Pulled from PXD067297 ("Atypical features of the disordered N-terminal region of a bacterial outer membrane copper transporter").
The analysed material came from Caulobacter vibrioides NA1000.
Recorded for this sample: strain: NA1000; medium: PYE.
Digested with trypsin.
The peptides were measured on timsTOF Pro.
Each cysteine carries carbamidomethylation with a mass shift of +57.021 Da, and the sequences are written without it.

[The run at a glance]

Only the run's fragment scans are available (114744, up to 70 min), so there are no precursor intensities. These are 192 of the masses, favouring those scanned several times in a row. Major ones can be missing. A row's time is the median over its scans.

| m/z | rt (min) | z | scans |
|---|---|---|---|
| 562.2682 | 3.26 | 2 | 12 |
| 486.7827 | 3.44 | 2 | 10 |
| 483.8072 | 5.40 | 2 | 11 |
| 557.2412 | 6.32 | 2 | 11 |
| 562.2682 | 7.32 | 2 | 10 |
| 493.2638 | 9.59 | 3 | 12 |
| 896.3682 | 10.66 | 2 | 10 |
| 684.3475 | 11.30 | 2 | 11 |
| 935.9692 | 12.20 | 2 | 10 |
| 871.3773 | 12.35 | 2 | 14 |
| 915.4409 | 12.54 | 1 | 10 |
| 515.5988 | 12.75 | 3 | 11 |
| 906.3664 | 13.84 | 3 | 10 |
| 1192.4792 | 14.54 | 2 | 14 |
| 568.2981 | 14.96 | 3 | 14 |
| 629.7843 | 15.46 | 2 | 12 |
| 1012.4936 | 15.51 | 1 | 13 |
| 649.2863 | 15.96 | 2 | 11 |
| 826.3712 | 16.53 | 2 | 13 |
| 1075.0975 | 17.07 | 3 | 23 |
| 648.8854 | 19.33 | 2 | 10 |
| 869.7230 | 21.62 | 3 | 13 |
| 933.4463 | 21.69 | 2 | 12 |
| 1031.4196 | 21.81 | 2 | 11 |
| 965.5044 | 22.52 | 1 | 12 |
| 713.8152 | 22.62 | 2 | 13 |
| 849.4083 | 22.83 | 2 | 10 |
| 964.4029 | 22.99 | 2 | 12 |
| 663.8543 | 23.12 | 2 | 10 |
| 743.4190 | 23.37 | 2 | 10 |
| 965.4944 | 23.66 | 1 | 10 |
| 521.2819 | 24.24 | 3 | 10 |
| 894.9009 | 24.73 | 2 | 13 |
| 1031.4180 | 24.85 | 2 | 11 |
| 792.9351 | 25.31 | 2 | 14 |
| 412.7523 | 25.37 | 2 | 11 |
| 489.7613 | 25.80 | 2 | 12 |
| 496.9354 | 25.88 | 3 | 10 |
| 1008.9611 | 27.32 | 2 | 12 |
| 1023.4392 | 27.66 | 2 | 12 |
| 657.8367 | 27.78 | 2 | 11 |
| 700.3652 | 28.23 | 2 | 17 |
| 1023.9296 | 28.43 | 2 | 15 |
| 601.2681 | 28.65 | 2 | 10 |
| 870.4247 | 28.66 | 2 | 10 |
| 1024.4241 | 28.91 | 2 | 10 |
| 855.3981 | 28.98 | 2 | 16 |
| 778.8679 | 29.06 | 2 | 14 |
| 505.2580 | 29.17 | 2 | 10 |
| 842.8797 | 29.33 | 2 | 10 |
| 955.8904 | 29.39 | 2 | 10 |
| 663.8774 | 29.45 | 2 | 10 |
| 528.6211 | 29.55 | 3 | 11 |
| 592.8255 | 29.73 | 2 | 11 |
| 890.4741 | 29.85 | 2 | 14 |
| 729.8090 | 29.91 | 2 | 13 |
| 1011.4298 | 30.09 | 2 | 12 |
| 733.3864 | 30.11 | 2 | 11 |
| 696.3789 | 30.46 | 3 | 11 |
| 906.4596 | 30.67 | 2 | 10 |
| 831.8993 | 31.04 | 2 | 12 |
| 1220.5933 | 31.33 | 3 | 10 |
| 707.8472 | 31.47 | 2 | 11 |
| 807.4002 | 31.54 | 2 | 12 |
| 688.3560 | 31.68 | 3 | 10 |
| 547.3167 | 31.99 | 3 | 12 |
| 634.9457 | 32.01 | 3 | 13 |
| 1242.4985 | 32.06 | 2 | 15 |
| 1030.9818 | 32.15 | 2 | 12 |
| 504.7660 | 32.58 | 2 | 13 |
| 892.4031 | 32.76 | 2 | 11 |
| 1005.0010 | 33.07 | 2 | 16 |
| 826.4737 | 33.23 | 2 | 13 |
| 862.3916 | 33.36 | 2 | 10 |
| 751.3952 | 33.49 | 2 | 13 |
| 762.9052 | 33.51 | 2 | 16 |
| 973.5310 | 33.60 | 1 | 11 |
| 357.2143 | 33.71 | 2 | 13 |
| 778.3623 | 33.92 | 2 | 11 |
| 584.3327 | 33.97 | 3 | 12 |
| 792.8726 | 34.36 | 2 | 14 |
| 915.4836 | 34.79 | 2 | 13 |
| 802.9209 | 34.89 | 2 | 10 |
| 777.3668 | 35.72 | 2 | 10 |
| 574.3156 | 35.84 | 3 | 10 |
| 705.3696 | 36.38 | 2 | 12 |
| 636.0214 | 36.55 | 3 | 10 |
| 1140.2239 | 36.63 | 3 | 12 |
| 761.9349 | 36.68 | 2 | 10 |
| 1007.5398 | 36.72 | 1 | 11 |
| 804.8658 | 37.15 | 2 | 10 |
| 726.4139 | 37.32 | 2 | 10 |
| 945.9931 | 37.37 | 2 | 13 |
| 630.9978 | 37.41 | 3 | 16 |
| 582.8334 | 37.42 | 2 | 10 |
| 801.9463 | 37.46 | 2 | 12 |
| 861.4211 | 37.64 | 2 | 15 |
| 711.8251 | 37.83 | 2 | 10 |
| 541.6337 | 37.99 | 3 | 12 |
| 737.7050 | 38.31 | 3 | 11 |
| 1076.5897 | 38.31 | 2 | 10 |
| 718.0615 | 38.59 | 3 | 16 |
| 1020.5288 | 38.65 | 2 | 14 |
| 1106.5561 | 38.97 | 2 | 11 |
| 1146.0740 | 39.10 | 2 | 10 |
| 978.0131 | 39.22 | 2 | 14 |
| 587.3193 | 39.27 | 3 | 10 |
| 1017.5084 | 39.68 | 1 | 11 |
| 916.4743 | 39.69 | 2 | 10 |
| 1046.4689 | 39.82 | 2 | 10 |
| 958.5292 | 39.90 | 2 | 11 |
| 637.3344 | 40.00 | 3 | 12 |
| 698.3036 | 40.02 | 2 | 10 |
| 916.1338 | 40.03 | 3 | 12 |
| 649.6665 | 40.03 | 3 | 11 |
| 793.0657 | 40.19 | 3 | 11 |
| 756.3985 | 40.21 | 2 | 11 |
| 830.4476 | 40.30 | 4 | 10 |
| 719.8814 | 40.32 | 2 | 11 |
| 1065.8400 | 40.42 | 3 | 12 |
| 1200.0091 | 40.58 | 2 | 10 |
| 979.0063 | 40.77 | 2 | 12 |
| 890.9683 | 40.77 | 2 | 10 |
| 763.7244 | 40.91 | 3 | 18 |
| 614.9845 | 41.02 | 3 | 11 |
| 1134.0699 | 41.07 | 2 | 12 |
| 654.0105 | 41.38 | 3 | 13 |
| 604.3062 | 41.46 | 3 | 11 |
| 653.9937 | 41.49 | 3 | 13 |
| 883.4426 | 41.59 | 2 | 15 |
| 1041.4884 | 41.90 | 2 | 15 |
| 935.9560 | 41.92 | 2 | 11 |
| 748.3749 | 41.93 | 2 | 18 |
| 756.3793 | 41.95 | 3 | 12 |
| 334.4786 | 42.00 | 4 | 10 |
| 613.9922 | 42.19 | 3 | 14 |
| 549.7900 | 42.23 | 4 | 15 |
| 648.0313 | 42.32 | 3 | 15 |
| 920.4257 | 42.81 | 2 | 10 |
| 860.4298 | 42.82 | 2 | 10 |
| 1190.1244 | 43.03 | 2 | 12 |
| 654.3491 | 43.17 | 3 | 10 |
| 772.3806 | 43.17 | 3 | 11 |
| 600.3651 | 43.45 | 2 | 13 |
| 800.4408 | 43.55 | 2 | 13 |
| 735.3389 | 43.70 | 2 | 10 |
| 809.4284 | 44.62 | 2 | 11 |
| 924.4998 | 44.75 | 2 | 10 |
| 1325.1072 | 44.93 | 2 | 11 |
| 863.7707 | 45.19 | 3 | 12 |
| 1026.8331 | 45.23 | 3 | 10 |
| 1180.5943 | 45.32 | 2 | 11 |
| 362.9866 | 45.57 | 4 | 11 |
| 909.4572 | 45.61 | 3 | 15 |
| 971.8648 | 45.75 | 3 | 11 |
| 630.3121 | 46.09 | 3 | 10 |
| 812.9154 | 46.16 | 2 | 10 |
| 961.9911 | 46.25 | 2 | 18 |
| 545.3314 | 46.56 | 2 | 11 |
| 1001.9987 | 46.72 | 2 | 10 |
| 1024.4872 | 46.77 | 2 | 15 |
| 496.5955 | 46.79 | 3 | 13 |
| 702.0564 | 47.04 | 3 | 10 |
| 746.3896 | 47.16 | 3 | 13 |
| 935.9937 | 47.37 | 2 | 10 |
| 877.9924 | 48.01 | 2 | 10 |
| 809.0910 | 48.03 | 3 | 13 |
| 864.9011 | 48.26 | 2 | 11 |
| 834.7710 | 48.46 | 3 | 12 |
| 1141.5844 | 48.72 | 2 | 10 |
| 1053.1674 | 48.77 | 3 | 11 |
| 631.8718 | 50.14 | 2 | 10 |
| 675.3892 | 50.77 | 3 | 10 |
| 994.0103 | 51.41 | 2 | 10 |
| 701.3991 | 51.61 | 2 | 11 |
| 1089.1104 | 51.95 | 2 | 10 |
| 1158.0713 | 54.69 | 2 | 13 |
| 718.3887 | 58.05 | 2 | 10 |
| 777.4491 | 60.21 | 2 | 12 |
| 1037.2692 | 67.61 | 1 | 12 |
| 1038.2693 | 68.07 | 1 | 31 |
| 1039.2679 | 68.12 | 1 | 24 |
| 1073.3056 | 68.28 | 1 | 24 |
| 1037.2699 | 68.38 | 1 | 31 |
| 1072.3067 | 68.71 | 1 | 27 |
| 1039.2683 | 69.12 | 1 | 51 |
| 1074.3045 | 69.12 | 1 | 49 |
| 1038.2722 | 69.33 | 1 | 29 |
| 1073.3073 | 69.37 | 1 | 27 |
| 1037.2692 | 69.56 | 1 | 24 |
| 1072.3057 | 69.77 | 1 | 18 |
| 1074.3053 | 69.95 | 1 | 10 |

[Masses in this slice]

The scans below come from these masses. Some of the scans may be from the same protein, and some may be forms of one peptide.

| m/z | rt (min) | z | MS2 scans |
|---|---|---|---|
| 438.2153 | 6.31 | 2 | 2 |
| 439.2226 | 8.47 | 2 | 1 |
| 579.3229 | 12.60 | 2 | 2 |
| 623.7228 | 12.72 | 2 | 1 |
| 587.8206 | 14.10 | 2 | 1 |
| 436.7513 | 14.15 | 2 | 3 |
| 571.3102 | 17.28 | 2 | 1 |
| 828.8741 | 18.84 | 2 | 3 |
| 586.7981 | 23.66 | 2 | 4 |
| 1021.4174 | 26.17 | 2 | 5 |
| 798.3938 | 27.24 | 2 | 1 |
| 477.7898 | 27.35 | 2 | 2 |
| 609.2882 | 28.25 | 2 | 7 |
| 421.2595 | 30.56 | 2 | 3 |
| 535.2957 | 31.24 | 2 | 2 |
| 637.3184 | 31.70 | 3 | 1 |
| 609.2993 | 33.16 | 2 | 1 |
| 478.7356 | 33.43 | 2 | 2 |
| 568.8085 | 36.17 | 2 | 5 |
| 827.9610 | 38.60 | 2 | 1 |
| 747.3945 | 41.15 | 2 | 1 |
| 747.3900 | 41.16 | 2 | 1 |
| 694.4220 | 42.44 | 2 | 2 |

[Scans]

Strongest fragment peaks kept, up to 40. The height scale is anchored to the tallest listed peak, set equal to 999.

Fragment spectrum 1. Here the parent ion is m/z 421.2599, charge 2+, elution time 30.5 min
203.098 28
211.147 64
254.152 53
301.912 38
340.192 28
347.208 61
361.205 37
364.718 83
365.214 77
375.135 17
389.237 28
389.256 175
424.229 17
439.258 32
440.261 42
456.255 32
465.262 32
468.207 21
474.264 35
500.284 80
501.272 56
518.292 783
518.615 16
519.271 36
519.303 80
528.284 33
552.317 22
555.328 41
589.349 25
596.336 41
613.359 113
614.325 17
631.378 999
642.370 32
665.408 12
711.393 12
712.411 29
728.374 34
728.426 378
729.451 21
Leading candidate: LPLETLR
ID confidence: fair
Alternatives: LPIETLR, speculative
The I/L forms fit the peaks equally well.
Marked peaks (first sequence): 389.256 [y3], 518.292 [y4], 631.378 [y5], 728.426 [y6], 364.718 [y6²⁺], 211.147 [b2], 500.284 [y4-H2O], 501.272 [y4-NH3], 613.359 [y5-H2O], 711.393 [y6-NH3]

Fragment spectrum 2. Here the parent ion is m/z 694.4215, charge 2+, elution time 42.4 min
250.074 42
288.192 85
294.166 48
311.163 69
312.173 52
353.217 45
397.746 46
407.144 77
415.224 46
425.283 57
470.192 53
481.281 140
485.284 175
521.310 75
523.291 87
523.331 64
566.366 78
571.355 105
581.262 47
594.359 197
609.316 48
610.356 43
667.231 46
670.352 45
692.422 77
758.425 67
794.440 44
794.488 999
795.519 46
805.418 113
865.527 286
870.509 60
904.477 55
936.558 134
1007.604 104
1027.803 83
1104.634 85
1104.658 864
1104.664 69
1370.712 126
Leading candidate: LGLPAAAPLVAAPAR
ID confidence: good
Marked peaks: 485.284 [y5], 794.488 [y8], 397.746 [y8²⁺], 865.527 [y9], 936.558 [y10], 1007.604 [y11], 1104.658 [y12], 523.331 [b6], 594.359 [b7], 566.366 [a7], 353.217 [int(LPAA)], 521.310 [int(PAAAPL)]

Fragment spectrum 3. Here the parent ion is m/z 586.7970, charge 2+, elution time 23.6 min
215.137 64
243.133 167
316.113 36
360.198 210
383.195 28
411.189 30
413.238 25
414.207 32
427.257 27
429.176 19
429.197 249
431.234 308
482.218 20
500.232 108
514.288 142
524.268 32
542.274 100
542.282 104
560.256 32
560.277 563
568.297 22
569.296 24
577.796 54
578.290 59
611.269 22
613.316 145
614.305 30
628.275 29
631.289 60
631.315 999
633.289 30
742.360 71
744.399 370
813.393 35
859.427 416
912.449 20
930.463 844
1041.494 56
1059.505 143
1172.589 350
Leading candidate: LEADLAEAGAGR
ID confidence: firm
Marked peaks: 360.198 [y4], 431.234 [y5], 560.277 [y6], 631.315 [y7], 744.399 [y8], 859.427 [y9], 930.463 [y10], 1059.505 [y11], 243.133 [b2], 429.197 [b4], 542.282 [b5], 613.316 [b6], 742.360 [b7], 813.393 [b8], 414.207 [y5-NH3], 912.449 [y10-H2O], 1041.494 [y11-H2O], 411.189 [b4-H2O], 524.268 [b5-H2O], 215.137 [a2], 514.288 [a5], 577.796 [precursor-H2O²⁺], 578.290 [precursor-NH3²⁺], 1172.589 [precursor], 316.113 [int(EAD)]

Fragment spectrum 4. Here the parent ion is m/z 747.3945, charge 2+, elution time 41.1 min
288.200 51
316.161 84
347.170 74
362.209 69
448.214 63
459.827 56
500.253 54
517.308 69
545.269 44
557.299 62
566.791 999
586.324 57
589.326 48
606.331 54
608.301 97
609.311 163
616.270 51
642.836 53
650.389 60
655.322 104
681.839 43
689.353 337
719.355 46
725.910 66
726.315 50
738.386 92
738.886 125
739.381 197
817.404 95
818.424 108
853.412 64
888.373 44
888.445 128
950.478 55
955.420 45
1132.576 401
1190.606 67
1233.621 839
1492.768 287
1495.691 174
Leading candidate: LFTPFAQGDASIAR
ID confidence: good
Marked peaks: 517.308 [y5], 689.353 [y7], 817.404 [y8], 888.445 [y9], 1132.576 [y11], 566.791 [y11²⁺], 1233.621 [y12], 362.209 [b3], 606.331 [b5], 608.301 [y12-H2O²⁺], 681.839 [y13-H2O²⁺], 738.386 [precursor-H2O²⁺], 738.886 [precursor-NH3²⁺], 347.170 [int(FAQ)], 616.270 [int(PFAQGD)], 739.381 [precursor-NH3²⁺ M+1]

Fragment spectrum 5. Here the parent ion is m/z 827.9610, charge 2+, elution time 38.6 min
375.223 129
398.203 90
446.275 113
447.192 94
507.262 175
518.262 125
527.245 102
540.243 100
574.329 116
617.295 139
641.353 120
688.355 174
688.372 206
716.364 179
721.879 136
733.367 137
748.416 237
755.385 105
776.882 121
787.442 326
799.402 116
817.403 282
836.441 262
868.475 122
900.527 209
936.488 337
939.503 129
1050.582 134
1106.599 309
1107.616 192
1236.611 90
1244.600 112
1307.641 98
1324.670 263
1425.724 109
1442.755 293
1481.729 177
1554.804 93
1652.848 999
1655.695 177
Leading candidate: VLVVDDNLVNQTVAR
ID confidence: firm
Marked peaks: 446.275 [y4], 574.329 [y5], 688.372 [y6], 787.442 [y7], 900.527 [y8], 1244.600 [y11], 1442.755 [y13], 721.879 [y13²⁺], 641.353 [b6], 755.385 [b7], 868.475 [b8], 1425.724 [y13-NH3]

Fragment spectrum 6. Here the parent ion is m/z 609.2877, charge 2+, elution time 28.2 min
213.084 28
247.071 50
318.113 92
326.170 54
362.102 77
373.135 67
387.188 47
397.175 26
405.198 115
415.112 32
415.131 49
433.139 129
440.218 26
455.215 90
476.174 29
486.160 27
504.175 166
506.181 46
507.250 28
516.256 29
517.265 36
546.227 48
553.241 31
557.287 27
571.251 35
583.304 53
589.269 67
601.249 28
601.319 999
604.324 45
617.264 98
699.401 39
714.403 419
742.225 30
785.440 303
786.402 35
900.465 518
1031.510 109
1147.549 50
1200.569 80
Leading candidate: ADMDALPVEEK
ID confidence: firm
Marked peaks: 405.198 [y3], 601.319 [y5], 714.403 [y6], 785.440 [y7], 900.465 [y8], 1031.510 [y9], 516.256 [y9²⁺], 318.113 [b3], 433.139 [b4], 504.175 [b5], 617.264 [b6], 387.188 [y3-H2O], 583.304 [y5-H2O], 507.250 [y9-H2O²⁺], 415.131 [b4-H2O], 486.160 [b5-H2O], 589.269 [a6], 326.170 [int(PVE)], 362.102 [int(DMD)], 455.215 [int(PVEE)]

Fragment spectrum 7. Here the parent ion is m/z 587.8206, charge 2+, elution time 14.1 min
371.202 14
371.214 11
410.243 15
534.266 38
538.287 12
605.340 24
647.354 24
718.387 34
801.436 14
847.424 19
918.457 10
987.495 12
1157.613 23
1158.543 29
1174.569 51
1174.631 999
Leading candidate: VAGEGRPIYGR
ID confidence: tentative
Marked peaks: 605.340 [y5], 538.287 [y10²⁺], 801.436 [y7-NH3], 987.495 [y9-NH3], 1174.631 [precursor]
Further peaks fit a co-eluting peptide: EEAEALYHSK [z=2] - 371.202 [y3], 534.266 [y4], 647.354 [y5], 718.387 [y6]

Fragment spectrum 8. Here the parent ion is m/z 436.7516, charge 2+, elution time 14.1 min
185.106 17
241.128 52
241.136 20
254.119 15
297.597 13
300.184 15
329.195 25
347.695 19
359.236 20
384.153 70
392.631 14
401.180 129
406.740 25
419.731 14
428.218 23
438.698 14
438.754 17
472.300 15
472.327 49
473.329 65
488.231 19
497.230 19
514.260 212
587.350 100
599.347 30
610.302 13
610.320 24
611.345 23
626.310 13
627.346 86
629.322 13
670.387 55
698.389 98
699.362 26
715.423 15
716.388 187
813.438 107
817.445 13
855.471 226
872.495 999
Leading candidate: REDLIAR
ID confidence: firm
Marked peaks: 359.236 [y3], 472.327 [y4], 587.350 [y5], 716.388 [y6], 401.180 [b3], 514.260 [b4], 627.346 [b5], 698.389 [b6], 699.362 [y6-NH3], 384.153 [b3-NH3], 497.230 [b4-NH3], 610.320 [b5-NH3], 599.347 [a5], 670.387 [a6], 872.495 [precursor]

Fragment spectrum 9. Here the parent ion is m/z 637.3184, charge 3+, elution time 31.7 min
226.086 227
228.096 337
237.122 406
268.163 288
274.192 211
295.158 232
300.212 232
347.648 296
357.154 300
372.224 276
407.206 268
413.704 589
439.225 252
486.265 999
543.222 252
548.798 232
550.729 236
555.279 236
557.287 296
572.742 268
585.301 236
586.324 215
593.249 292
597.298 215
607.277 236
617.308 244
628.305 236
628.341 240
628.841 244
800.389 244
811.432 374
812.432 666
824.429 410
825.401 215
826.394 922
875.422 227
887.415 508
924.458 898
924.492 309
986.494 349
Leading candidate: HMDQTVLVVSADQPDVR
ID confidence: good
Marked peaks: 274.192 [y2], 486.265 [y4], 800.389 [y7], 887.415 [y8], 986.494 [y9], 825.401 [b7], 924.458 [b8], 597.298 [y5-NH3], 812.432 [y15-H2O²⁺], 347.648 [b6-H2O²⁺]

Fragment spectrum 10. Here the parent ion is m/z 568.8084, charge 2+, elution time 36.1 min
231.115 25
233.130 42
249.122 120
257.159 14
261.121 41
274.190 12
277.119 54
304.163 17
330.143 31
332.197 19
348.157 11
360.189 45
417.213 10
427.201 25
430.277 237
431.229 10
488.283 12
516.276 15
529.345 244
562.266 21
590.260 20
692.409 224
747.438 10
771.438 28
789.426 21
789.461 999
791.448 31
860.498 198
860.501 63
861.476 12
Leading candidate: EFAPYVGVVR
ID confidence: firm
Marked peaks: 274.190 [y2], 430.277 [y4], 529.345 [y5], 692.409 [y6], 789.461 [y7], 860.498 [y8], 277.119 [b2], 348.157 [b3], 257.159 [y2-NH3], 330.143 [b3-H2O], 427.201 [b4-H2O], 590.260 [b5-H2O], 249.122 [a2], 233.130 [int(PY-CO)], 261.121 [int(PY)], 360.189 [int(PYV)], 417.213 [int(PYVG)], 431.229 [int(APYV)]

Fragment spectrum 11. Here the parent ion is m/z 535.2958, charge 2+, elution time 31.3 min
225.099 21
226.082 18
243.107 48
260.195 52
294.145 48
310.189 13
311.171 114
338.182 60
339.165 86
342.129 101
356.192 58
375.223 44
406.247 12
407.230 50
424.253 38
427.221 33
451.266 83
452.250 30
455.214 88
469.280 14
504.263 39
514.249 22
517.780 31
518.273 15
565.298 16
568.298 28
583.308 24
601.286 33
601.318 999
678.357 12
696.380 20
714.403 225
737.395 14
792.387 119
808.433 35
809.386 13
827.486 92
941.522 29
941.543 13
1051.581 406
Leading candidate: QNIIPEDLK
ID confidence: firm
Marked peaks: 260.195 [y2], 375.223 [y3], 504.263 [y4], 601.318 [y5], 714.403 [y6], 827.486 [y7], 941.522 [y8], 243.107 [b2], 356.192 [b3], 469.280 [b4], 583.308 [y5-H2O], 696.380 [y6-H2O], 225.099 [b2-H2O], 226.082 [b2-NH3], 338.182 [b3-H2O], 339.165 [b3-NH3], 451.266 [b4-H2O], 452.250 [b4-NH3], 678.357 [b6-NH3], 792.387 [b7-H2O], 342.129 [int(PED)], 455.214 [int(IPED)]

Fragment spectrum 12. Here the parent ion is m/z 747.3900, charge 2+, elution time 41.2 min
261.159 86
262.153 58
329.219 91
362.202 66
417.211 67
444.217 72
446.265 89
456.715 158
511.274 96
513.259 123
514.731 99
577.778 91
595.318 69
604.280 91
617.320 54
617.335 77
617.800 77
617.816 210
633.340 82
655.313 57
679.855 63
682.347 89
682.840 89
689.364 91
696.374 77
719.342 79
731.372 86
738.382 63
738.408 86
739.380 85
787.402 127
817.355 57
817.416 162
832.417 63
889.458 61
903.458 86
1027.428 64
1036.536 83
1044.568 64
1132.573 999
The same precursor as scan 4 and at about the same time. The peaks in common include that scan's b3, y7, y8 and y11.
Leading candidate: LFTPFAQGDASIAR
ID confidence: good
Marked peaks: 446.265 [y4], 689.364 [y7], 817.416 [y8], 1132.573 [y11], 617.320 [y12²⁺], 261.159 [b2], 362.202 [b3], 682.347 [y13-NH3²⁺], 787.402 [b7-H2O], 738.382 [precursor-H2O²⁺], 417.211 [int(TPFA)]

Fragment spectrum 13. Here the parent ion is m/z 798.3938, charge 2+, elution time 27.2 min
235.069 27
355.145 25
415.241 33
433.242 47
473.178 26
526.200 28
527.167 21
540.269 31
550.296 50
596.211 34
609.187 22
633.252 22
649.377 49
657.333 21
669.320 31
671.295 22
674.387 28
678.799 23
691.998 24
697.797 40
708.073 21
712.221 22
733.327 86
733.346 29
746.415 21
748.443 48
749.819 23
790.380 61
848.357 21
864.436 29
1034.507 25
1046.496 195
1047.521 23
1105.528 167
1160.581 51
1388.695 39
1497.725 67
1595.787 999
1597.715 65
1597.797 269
Leading candidate: HAEVIVVDCPSVDR
ID confidence: good
Marked peaks: 733.327 [y6], 848.357 [y7], 1046.496 [y9], 550.296 [b5], 649.377 [b6], 748.443 [b7], 1595.787 [precursor]

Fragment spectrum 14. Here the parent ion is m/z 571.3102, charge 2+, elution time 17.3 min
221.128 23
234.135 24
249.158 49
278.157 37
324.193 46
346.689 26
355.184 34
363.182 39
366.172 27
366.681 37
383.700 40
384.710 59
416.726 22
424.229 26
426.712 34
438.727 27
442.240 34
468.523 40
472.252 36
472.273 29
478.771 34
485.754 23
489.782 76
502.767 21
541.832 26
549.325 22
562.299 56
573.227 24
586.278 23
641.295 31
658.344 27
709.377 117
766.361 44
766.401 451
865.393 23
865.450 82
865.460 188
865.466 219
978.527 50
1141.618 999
Leading candidate: YLVGHSVGGPR
ID confidence: good
Marked peaks: 709.377 [y7], 355.184 [y7²⁺], 766.401 [y8], 383.700 [y8²⁺], 865.466 [y9], 489.782 [y10²⁺], 424.229 [y9-H2O²⁺], 249.158 [a2], 562.299 [precursor-H2O²⁺], 1141.618 [precursor]

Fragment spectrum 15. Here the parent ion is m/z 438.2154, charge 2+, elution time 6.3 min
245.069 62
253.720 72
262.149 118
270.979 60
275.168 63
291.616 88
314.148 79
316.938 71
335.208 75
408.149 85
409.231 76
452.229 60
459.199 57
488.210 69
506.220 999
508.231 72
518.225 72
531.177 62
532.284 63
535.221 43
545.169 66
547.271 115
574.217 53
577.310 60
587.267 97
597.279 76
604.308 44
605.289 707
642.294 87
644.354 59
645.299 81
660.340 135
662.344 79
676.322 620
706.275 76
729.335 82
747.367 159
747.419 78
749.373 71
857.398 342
Leading candidate: QAAVEDSR
ID confidence: firm
Marked peaks: 262.149 [y2], 506.220 [y4], 605.289 [y5], 676.322 [y6], 747.367 [y7], 488.210 [y4-H2O], 587.267 [y5-H2O]

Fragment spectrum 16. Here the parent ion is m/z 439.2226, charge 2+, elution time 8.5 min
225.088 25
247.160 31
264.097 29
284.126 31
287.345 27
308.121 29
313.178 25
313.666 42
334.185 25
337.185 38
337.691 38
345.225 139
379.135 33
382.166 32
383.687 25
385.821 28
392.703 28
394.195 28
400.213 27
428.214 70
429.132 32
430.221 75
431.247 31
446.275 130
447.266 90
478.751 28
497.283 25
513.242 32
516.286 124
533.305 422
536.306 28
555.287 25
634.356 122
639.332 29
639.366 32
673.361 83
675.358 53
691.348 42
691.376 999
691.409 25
Leading candidate: GEGTSTVAR
ID confidence: firm
Marked peaks: 345.225 [y3], 446.275 [y4], 533.305 [y5], 634.356 [y6], 691.376 [y7], 516.286 [y5-NH3], 673.361 [y7-H2O], 337.185 [y7-H2O²⁺], 430.221 [precursor-H2O²⁺]

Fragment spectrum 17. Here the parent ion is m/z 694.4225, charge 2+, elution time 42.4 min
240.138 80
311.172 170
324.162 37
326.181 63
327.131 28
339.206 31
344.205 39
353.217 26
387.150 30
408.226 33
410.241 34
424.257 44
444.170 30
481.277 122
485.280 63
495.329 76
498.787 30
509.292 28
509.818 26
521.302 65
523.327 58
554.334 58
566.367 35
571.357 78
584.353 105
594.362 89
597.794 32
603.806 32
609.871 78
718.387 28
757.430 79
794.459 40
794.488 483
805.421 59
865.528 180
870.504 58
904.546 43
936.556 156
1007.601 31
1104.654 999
Same precursor as scan 2 and at about the same time. The peaks in common include that scan's b6, b7, y5, y8, y9, y10, y11 and y12.
Leading candidate: LGLPAAAPLVAAPAR
ID confidence: firm
Marked peaks: 485.280 [y5], 584.353 [y6], 794.488 [y8], 865.528 [y9], 936.556 [y10], 1007.601 [y11], 1104.654 [y12], 523.327 [b6], 594.362 [b7], 326.181 [y3-NH3], 495.329 [a6], 566.367 [a7], 311.172 [int(PAAA)], 339.206 [int(GLPA)], 353.217 [int(LPAA)], 408.226 [int(PAAAP)]

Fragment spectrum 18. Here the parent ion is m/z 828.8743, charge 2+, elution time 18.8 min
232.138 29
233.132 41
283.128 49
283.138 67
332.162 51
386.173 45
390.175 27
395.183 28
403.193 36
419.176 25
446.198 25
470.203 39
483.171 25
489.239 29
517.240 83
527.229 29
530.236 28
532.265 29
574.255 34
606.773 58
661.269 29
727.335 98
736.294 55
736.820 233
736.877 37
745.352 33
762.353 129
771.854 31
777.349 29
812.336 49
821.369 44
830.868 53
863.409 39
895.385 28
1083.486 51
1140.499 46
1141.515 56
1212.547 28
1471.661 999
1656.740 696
Leading candidate: NAPYAGGYTTEHYGR
ID confidence: firm
Marked peaks: 232.138 [y2], 532.265 [y4], 762.353 [y6], 863.409 [y7], 1083.486 [y9], 1140.499 [y10], 1471.661 [y13], 771.854 [y14²⁺], 283.138 [b3], 446.198 [b4], 517.240 [b5], 574.255 [b6], 895.385 [b9], 727.335 [y13-H2O²⁺], 1656.740 [precursor], 332.162 [int(APY)]

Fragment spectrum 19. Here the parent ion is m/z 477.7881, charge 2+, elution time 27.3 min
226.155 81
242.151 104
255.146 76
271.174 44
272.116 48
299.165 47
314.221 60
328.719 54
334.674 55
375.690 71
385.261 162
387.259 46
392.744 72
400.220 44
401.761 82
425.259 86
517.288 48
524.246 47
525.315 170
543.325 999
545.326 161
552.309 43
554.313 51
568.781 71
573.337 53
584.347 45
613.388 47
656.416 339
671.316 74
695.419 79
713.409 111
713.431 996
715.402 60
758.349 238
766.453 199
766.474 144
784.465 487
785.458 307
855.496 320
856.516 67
Leading candidate: VAAGLGTIPR
ID confidence: firm
Marked peaks: 385.261 [y3], 543.325 [y5], 656.416 [y6], 713.431 [y7], 784.465 [y8], 392.744 [y8²⁺], 855.496 [y9], 242.151 [b3], 255.146 [y2-NH3], 525.315 [y5-H2O], 695.419 [y7-H2O], 766.453 [y8-H2O], 552.309 [b7-H2O]

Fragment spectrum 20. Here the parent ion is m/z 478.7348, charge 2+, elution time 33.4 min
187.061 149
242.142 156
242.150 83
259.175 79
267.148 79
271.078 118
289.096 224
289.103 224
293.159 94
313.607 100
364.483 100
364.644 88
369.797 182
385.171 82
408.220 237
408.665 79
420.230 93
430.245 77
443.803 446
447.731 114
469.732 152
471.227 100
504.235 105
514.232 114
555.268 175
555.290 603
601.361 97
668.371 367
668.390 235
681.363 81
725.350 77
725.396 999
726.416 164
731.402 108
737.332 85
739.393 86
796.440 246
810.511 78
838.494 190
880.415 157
Leading candidate: CAGLFFNK
ID confidence: firm
Marked peaks: 408.220 [y3], 555.290 [y4], 668.371 [y5], 725.396 [y6], 796.440 [y7], 289.096 [b3], 469.732 [precursor-H2O²⁺], 242.150 [int(AGL)]

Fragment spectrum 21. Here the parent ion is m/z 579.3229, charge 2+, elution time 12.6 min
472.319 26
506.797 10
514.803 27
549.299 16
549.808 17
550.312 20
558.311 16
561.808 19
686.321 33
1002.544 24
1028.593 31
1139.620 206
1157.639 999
Leading candidate: ERREDLIAR
ID confidence: good
Marked peaks: 472.319 [y4], 1028.593 [y8], 514.803 [y8²⁺], 686.321 [b5], 1157.639 [precursor]

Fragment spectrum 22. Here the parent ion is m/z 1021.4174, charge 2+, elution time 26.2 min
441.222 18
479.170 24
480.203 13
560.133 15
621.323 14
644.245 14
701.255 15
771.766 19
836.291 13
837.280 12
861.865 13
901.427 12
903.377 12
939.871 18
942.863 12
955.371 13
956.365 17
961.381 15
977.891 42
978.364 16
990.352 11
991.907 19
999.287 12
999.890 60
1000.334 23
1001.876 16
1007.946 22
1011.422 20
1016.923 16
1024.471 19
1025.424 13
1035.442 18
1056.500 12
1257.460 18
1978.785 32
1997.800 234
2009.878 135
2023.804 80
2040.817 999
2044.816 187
Leading candidate: no peptide assigned

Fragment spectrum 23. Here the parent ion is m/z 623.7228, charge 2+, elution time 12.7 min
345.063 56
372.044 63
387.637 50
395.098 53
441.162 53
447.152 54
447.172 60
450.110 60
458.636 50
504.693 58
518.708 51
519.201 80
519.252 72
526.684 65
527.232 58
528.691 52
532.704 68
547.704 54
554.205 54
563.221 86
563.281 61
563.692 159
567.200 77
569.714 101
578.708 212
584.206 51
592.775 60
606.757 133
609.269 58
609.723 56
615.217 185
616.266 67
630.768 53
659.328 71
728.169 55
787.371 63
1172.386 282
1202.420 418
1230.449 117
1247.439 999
Leading candidate: none found

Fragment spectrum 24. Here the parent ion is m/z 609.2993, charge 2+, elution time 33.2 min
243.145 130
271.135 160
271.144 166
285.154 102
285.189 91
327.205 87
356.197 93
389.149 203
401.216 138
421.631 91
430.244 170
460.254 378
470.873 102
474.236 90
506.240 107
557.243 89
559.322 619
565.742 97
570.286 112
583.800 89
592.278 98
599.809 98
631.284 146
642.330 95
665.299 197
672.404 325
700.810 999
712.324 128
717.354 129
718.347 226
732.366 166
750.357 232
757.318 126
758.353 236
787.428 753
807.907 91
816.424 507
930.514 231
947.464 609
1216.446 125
Leading candidate: GGGVCDIVLGDR
ID confidence: good
Marked peaks: 460.254 [y4], 559.322 [y5], 672.404 [y6], 787.428 [y7], 947.464 [y8], 474.236 [y8²⁺], 271.144 [b4], 758.353 [b8], 243.145 [a4], 389.149 [int(CDI)]

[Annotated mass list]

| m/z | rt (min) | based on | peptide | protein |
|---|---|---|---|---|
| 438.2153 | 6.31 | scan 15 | QAAVEDSR | DUF1330 domain-containing protein (A0A0H3CCJ9) |
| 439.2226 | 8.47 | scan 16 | GEGTSTVAR | hfsB |
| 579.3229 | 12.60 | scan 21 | ERREDLIAR | N-acyl-L-amino acid amidohydrolase (A0A0H3C9C6) |
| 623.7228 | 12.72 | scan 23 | unassigned | - |
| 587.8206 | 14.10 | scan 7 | VAGEGRPIYGR (uncertain) | N-formylglutamate deformylase (A0A0H3C4L3), if the peptide is right |
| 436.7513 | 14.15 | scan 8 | REDLIAR | N-acyl-L-amino acid amidohydrolase (A0A0H3C9C6) |
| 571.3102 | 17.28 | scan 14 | YLVGHSVGGPR | hfsB |
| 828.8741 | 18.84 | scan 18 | NAPYAGGYTTEHYGR | N-formylglutamate deformylase (A0A0H3C4L3) |
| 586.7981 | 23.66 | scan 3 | LEADLAEAGAGR | Copper resistance protein B (A0A0H3C699) |
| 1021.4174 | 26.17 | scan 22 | unassigned | - |
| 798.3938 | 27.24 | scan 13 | HAEVIVVDCPSVDR | hfsB |
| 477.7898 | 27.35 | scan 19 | VAAGLGTIPR | N-formylglutamate deformylase (A0A0H3C4L3) |
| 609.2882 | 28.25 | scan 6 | ADMDALPVEEK | N-acyl-L-amino acid amidohydrolase (A0A0H3C9C6) |
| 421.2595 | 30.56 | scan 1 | LPLETLR (I or L uncertain) | N-formylglutamate deformylase (A0A0H3C4L3) |
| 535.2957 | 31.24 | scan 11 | QNIIPEDLK | N-acyl-L-amino acid amidohydrolase (A0A0H3C9C6) |
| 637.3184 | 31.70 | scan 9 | HMDQTVLVVSADQPDVR | hfsB |
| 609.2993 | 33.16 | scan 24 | GGGVCDIVLGDR | N-formylglutamate deformylase (A0A0H3C4L3) |
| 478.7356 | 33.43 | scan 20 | CAGLFFNK | hfsB |
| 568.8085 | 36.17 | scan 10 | EFAPYVGVVR | Copper resistance protein B (A0A0H3C699) |
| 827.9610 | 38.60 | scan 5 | VLVVDDNLVNQTVAR | Sensory/regulatory protein RpfC (A0A0H3CB06) |
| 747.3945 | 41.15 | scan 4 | LFTPFAQGDASIAR | Sensory/regulatory protein RpfC (A0A0H3CB06) |
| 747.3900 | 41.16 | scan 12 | LFTPFAQGDASIAR | Sensory/regulatory protein RpfC (A0A0H3CB06) |
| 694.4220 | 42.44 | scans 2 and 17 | LGLPAAAPLVAAPAR | Sensory/regulatory protein RpfC (A0A0H3CB06) |

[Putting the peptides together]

- Scans 1, 18, 19 and 24: 4 peptides of N-formylglutamate deformylase (CCNA_00780, A0A0H3C4L3). These scans cover residues 62-68, 128-137, 204-215 and 242-256 of its 308 residues. Scan 7 may belong here too.
- Scans 2, 4, 5, 12 and 17: 3 peptides of Sensory/regulatory protein RpfC (CCNA_03200, A0A0H3CB06). These scans cover residues 367-380, 419-433 and 444-458 of its 574 residues.
- Scans 3 and 10: 2 peptides of Copper resistance protein B (CCNA_01016, A0A0H3C699). These scans cover residues 241-252 and 266-275 of its 302 residues.
- Scans 6, 8, 11 and 21: 4 peptides of N-acyl-L-amino acid amidohydrolase (CCNA_02540, A0A0H3C9C6). These scans cover residues 101-111, 284-292 and 303-311 of its 432 residues.
- Scans 9, 13, 14, 16 and 20: 5 peptides of Polysaccharide autokinase-related protein hfsB (hfsB, A0A0H3CAV0). These scans cover residues 34-42, 115-125, 157-170, 180-196 and 212-219 of its 233 residues.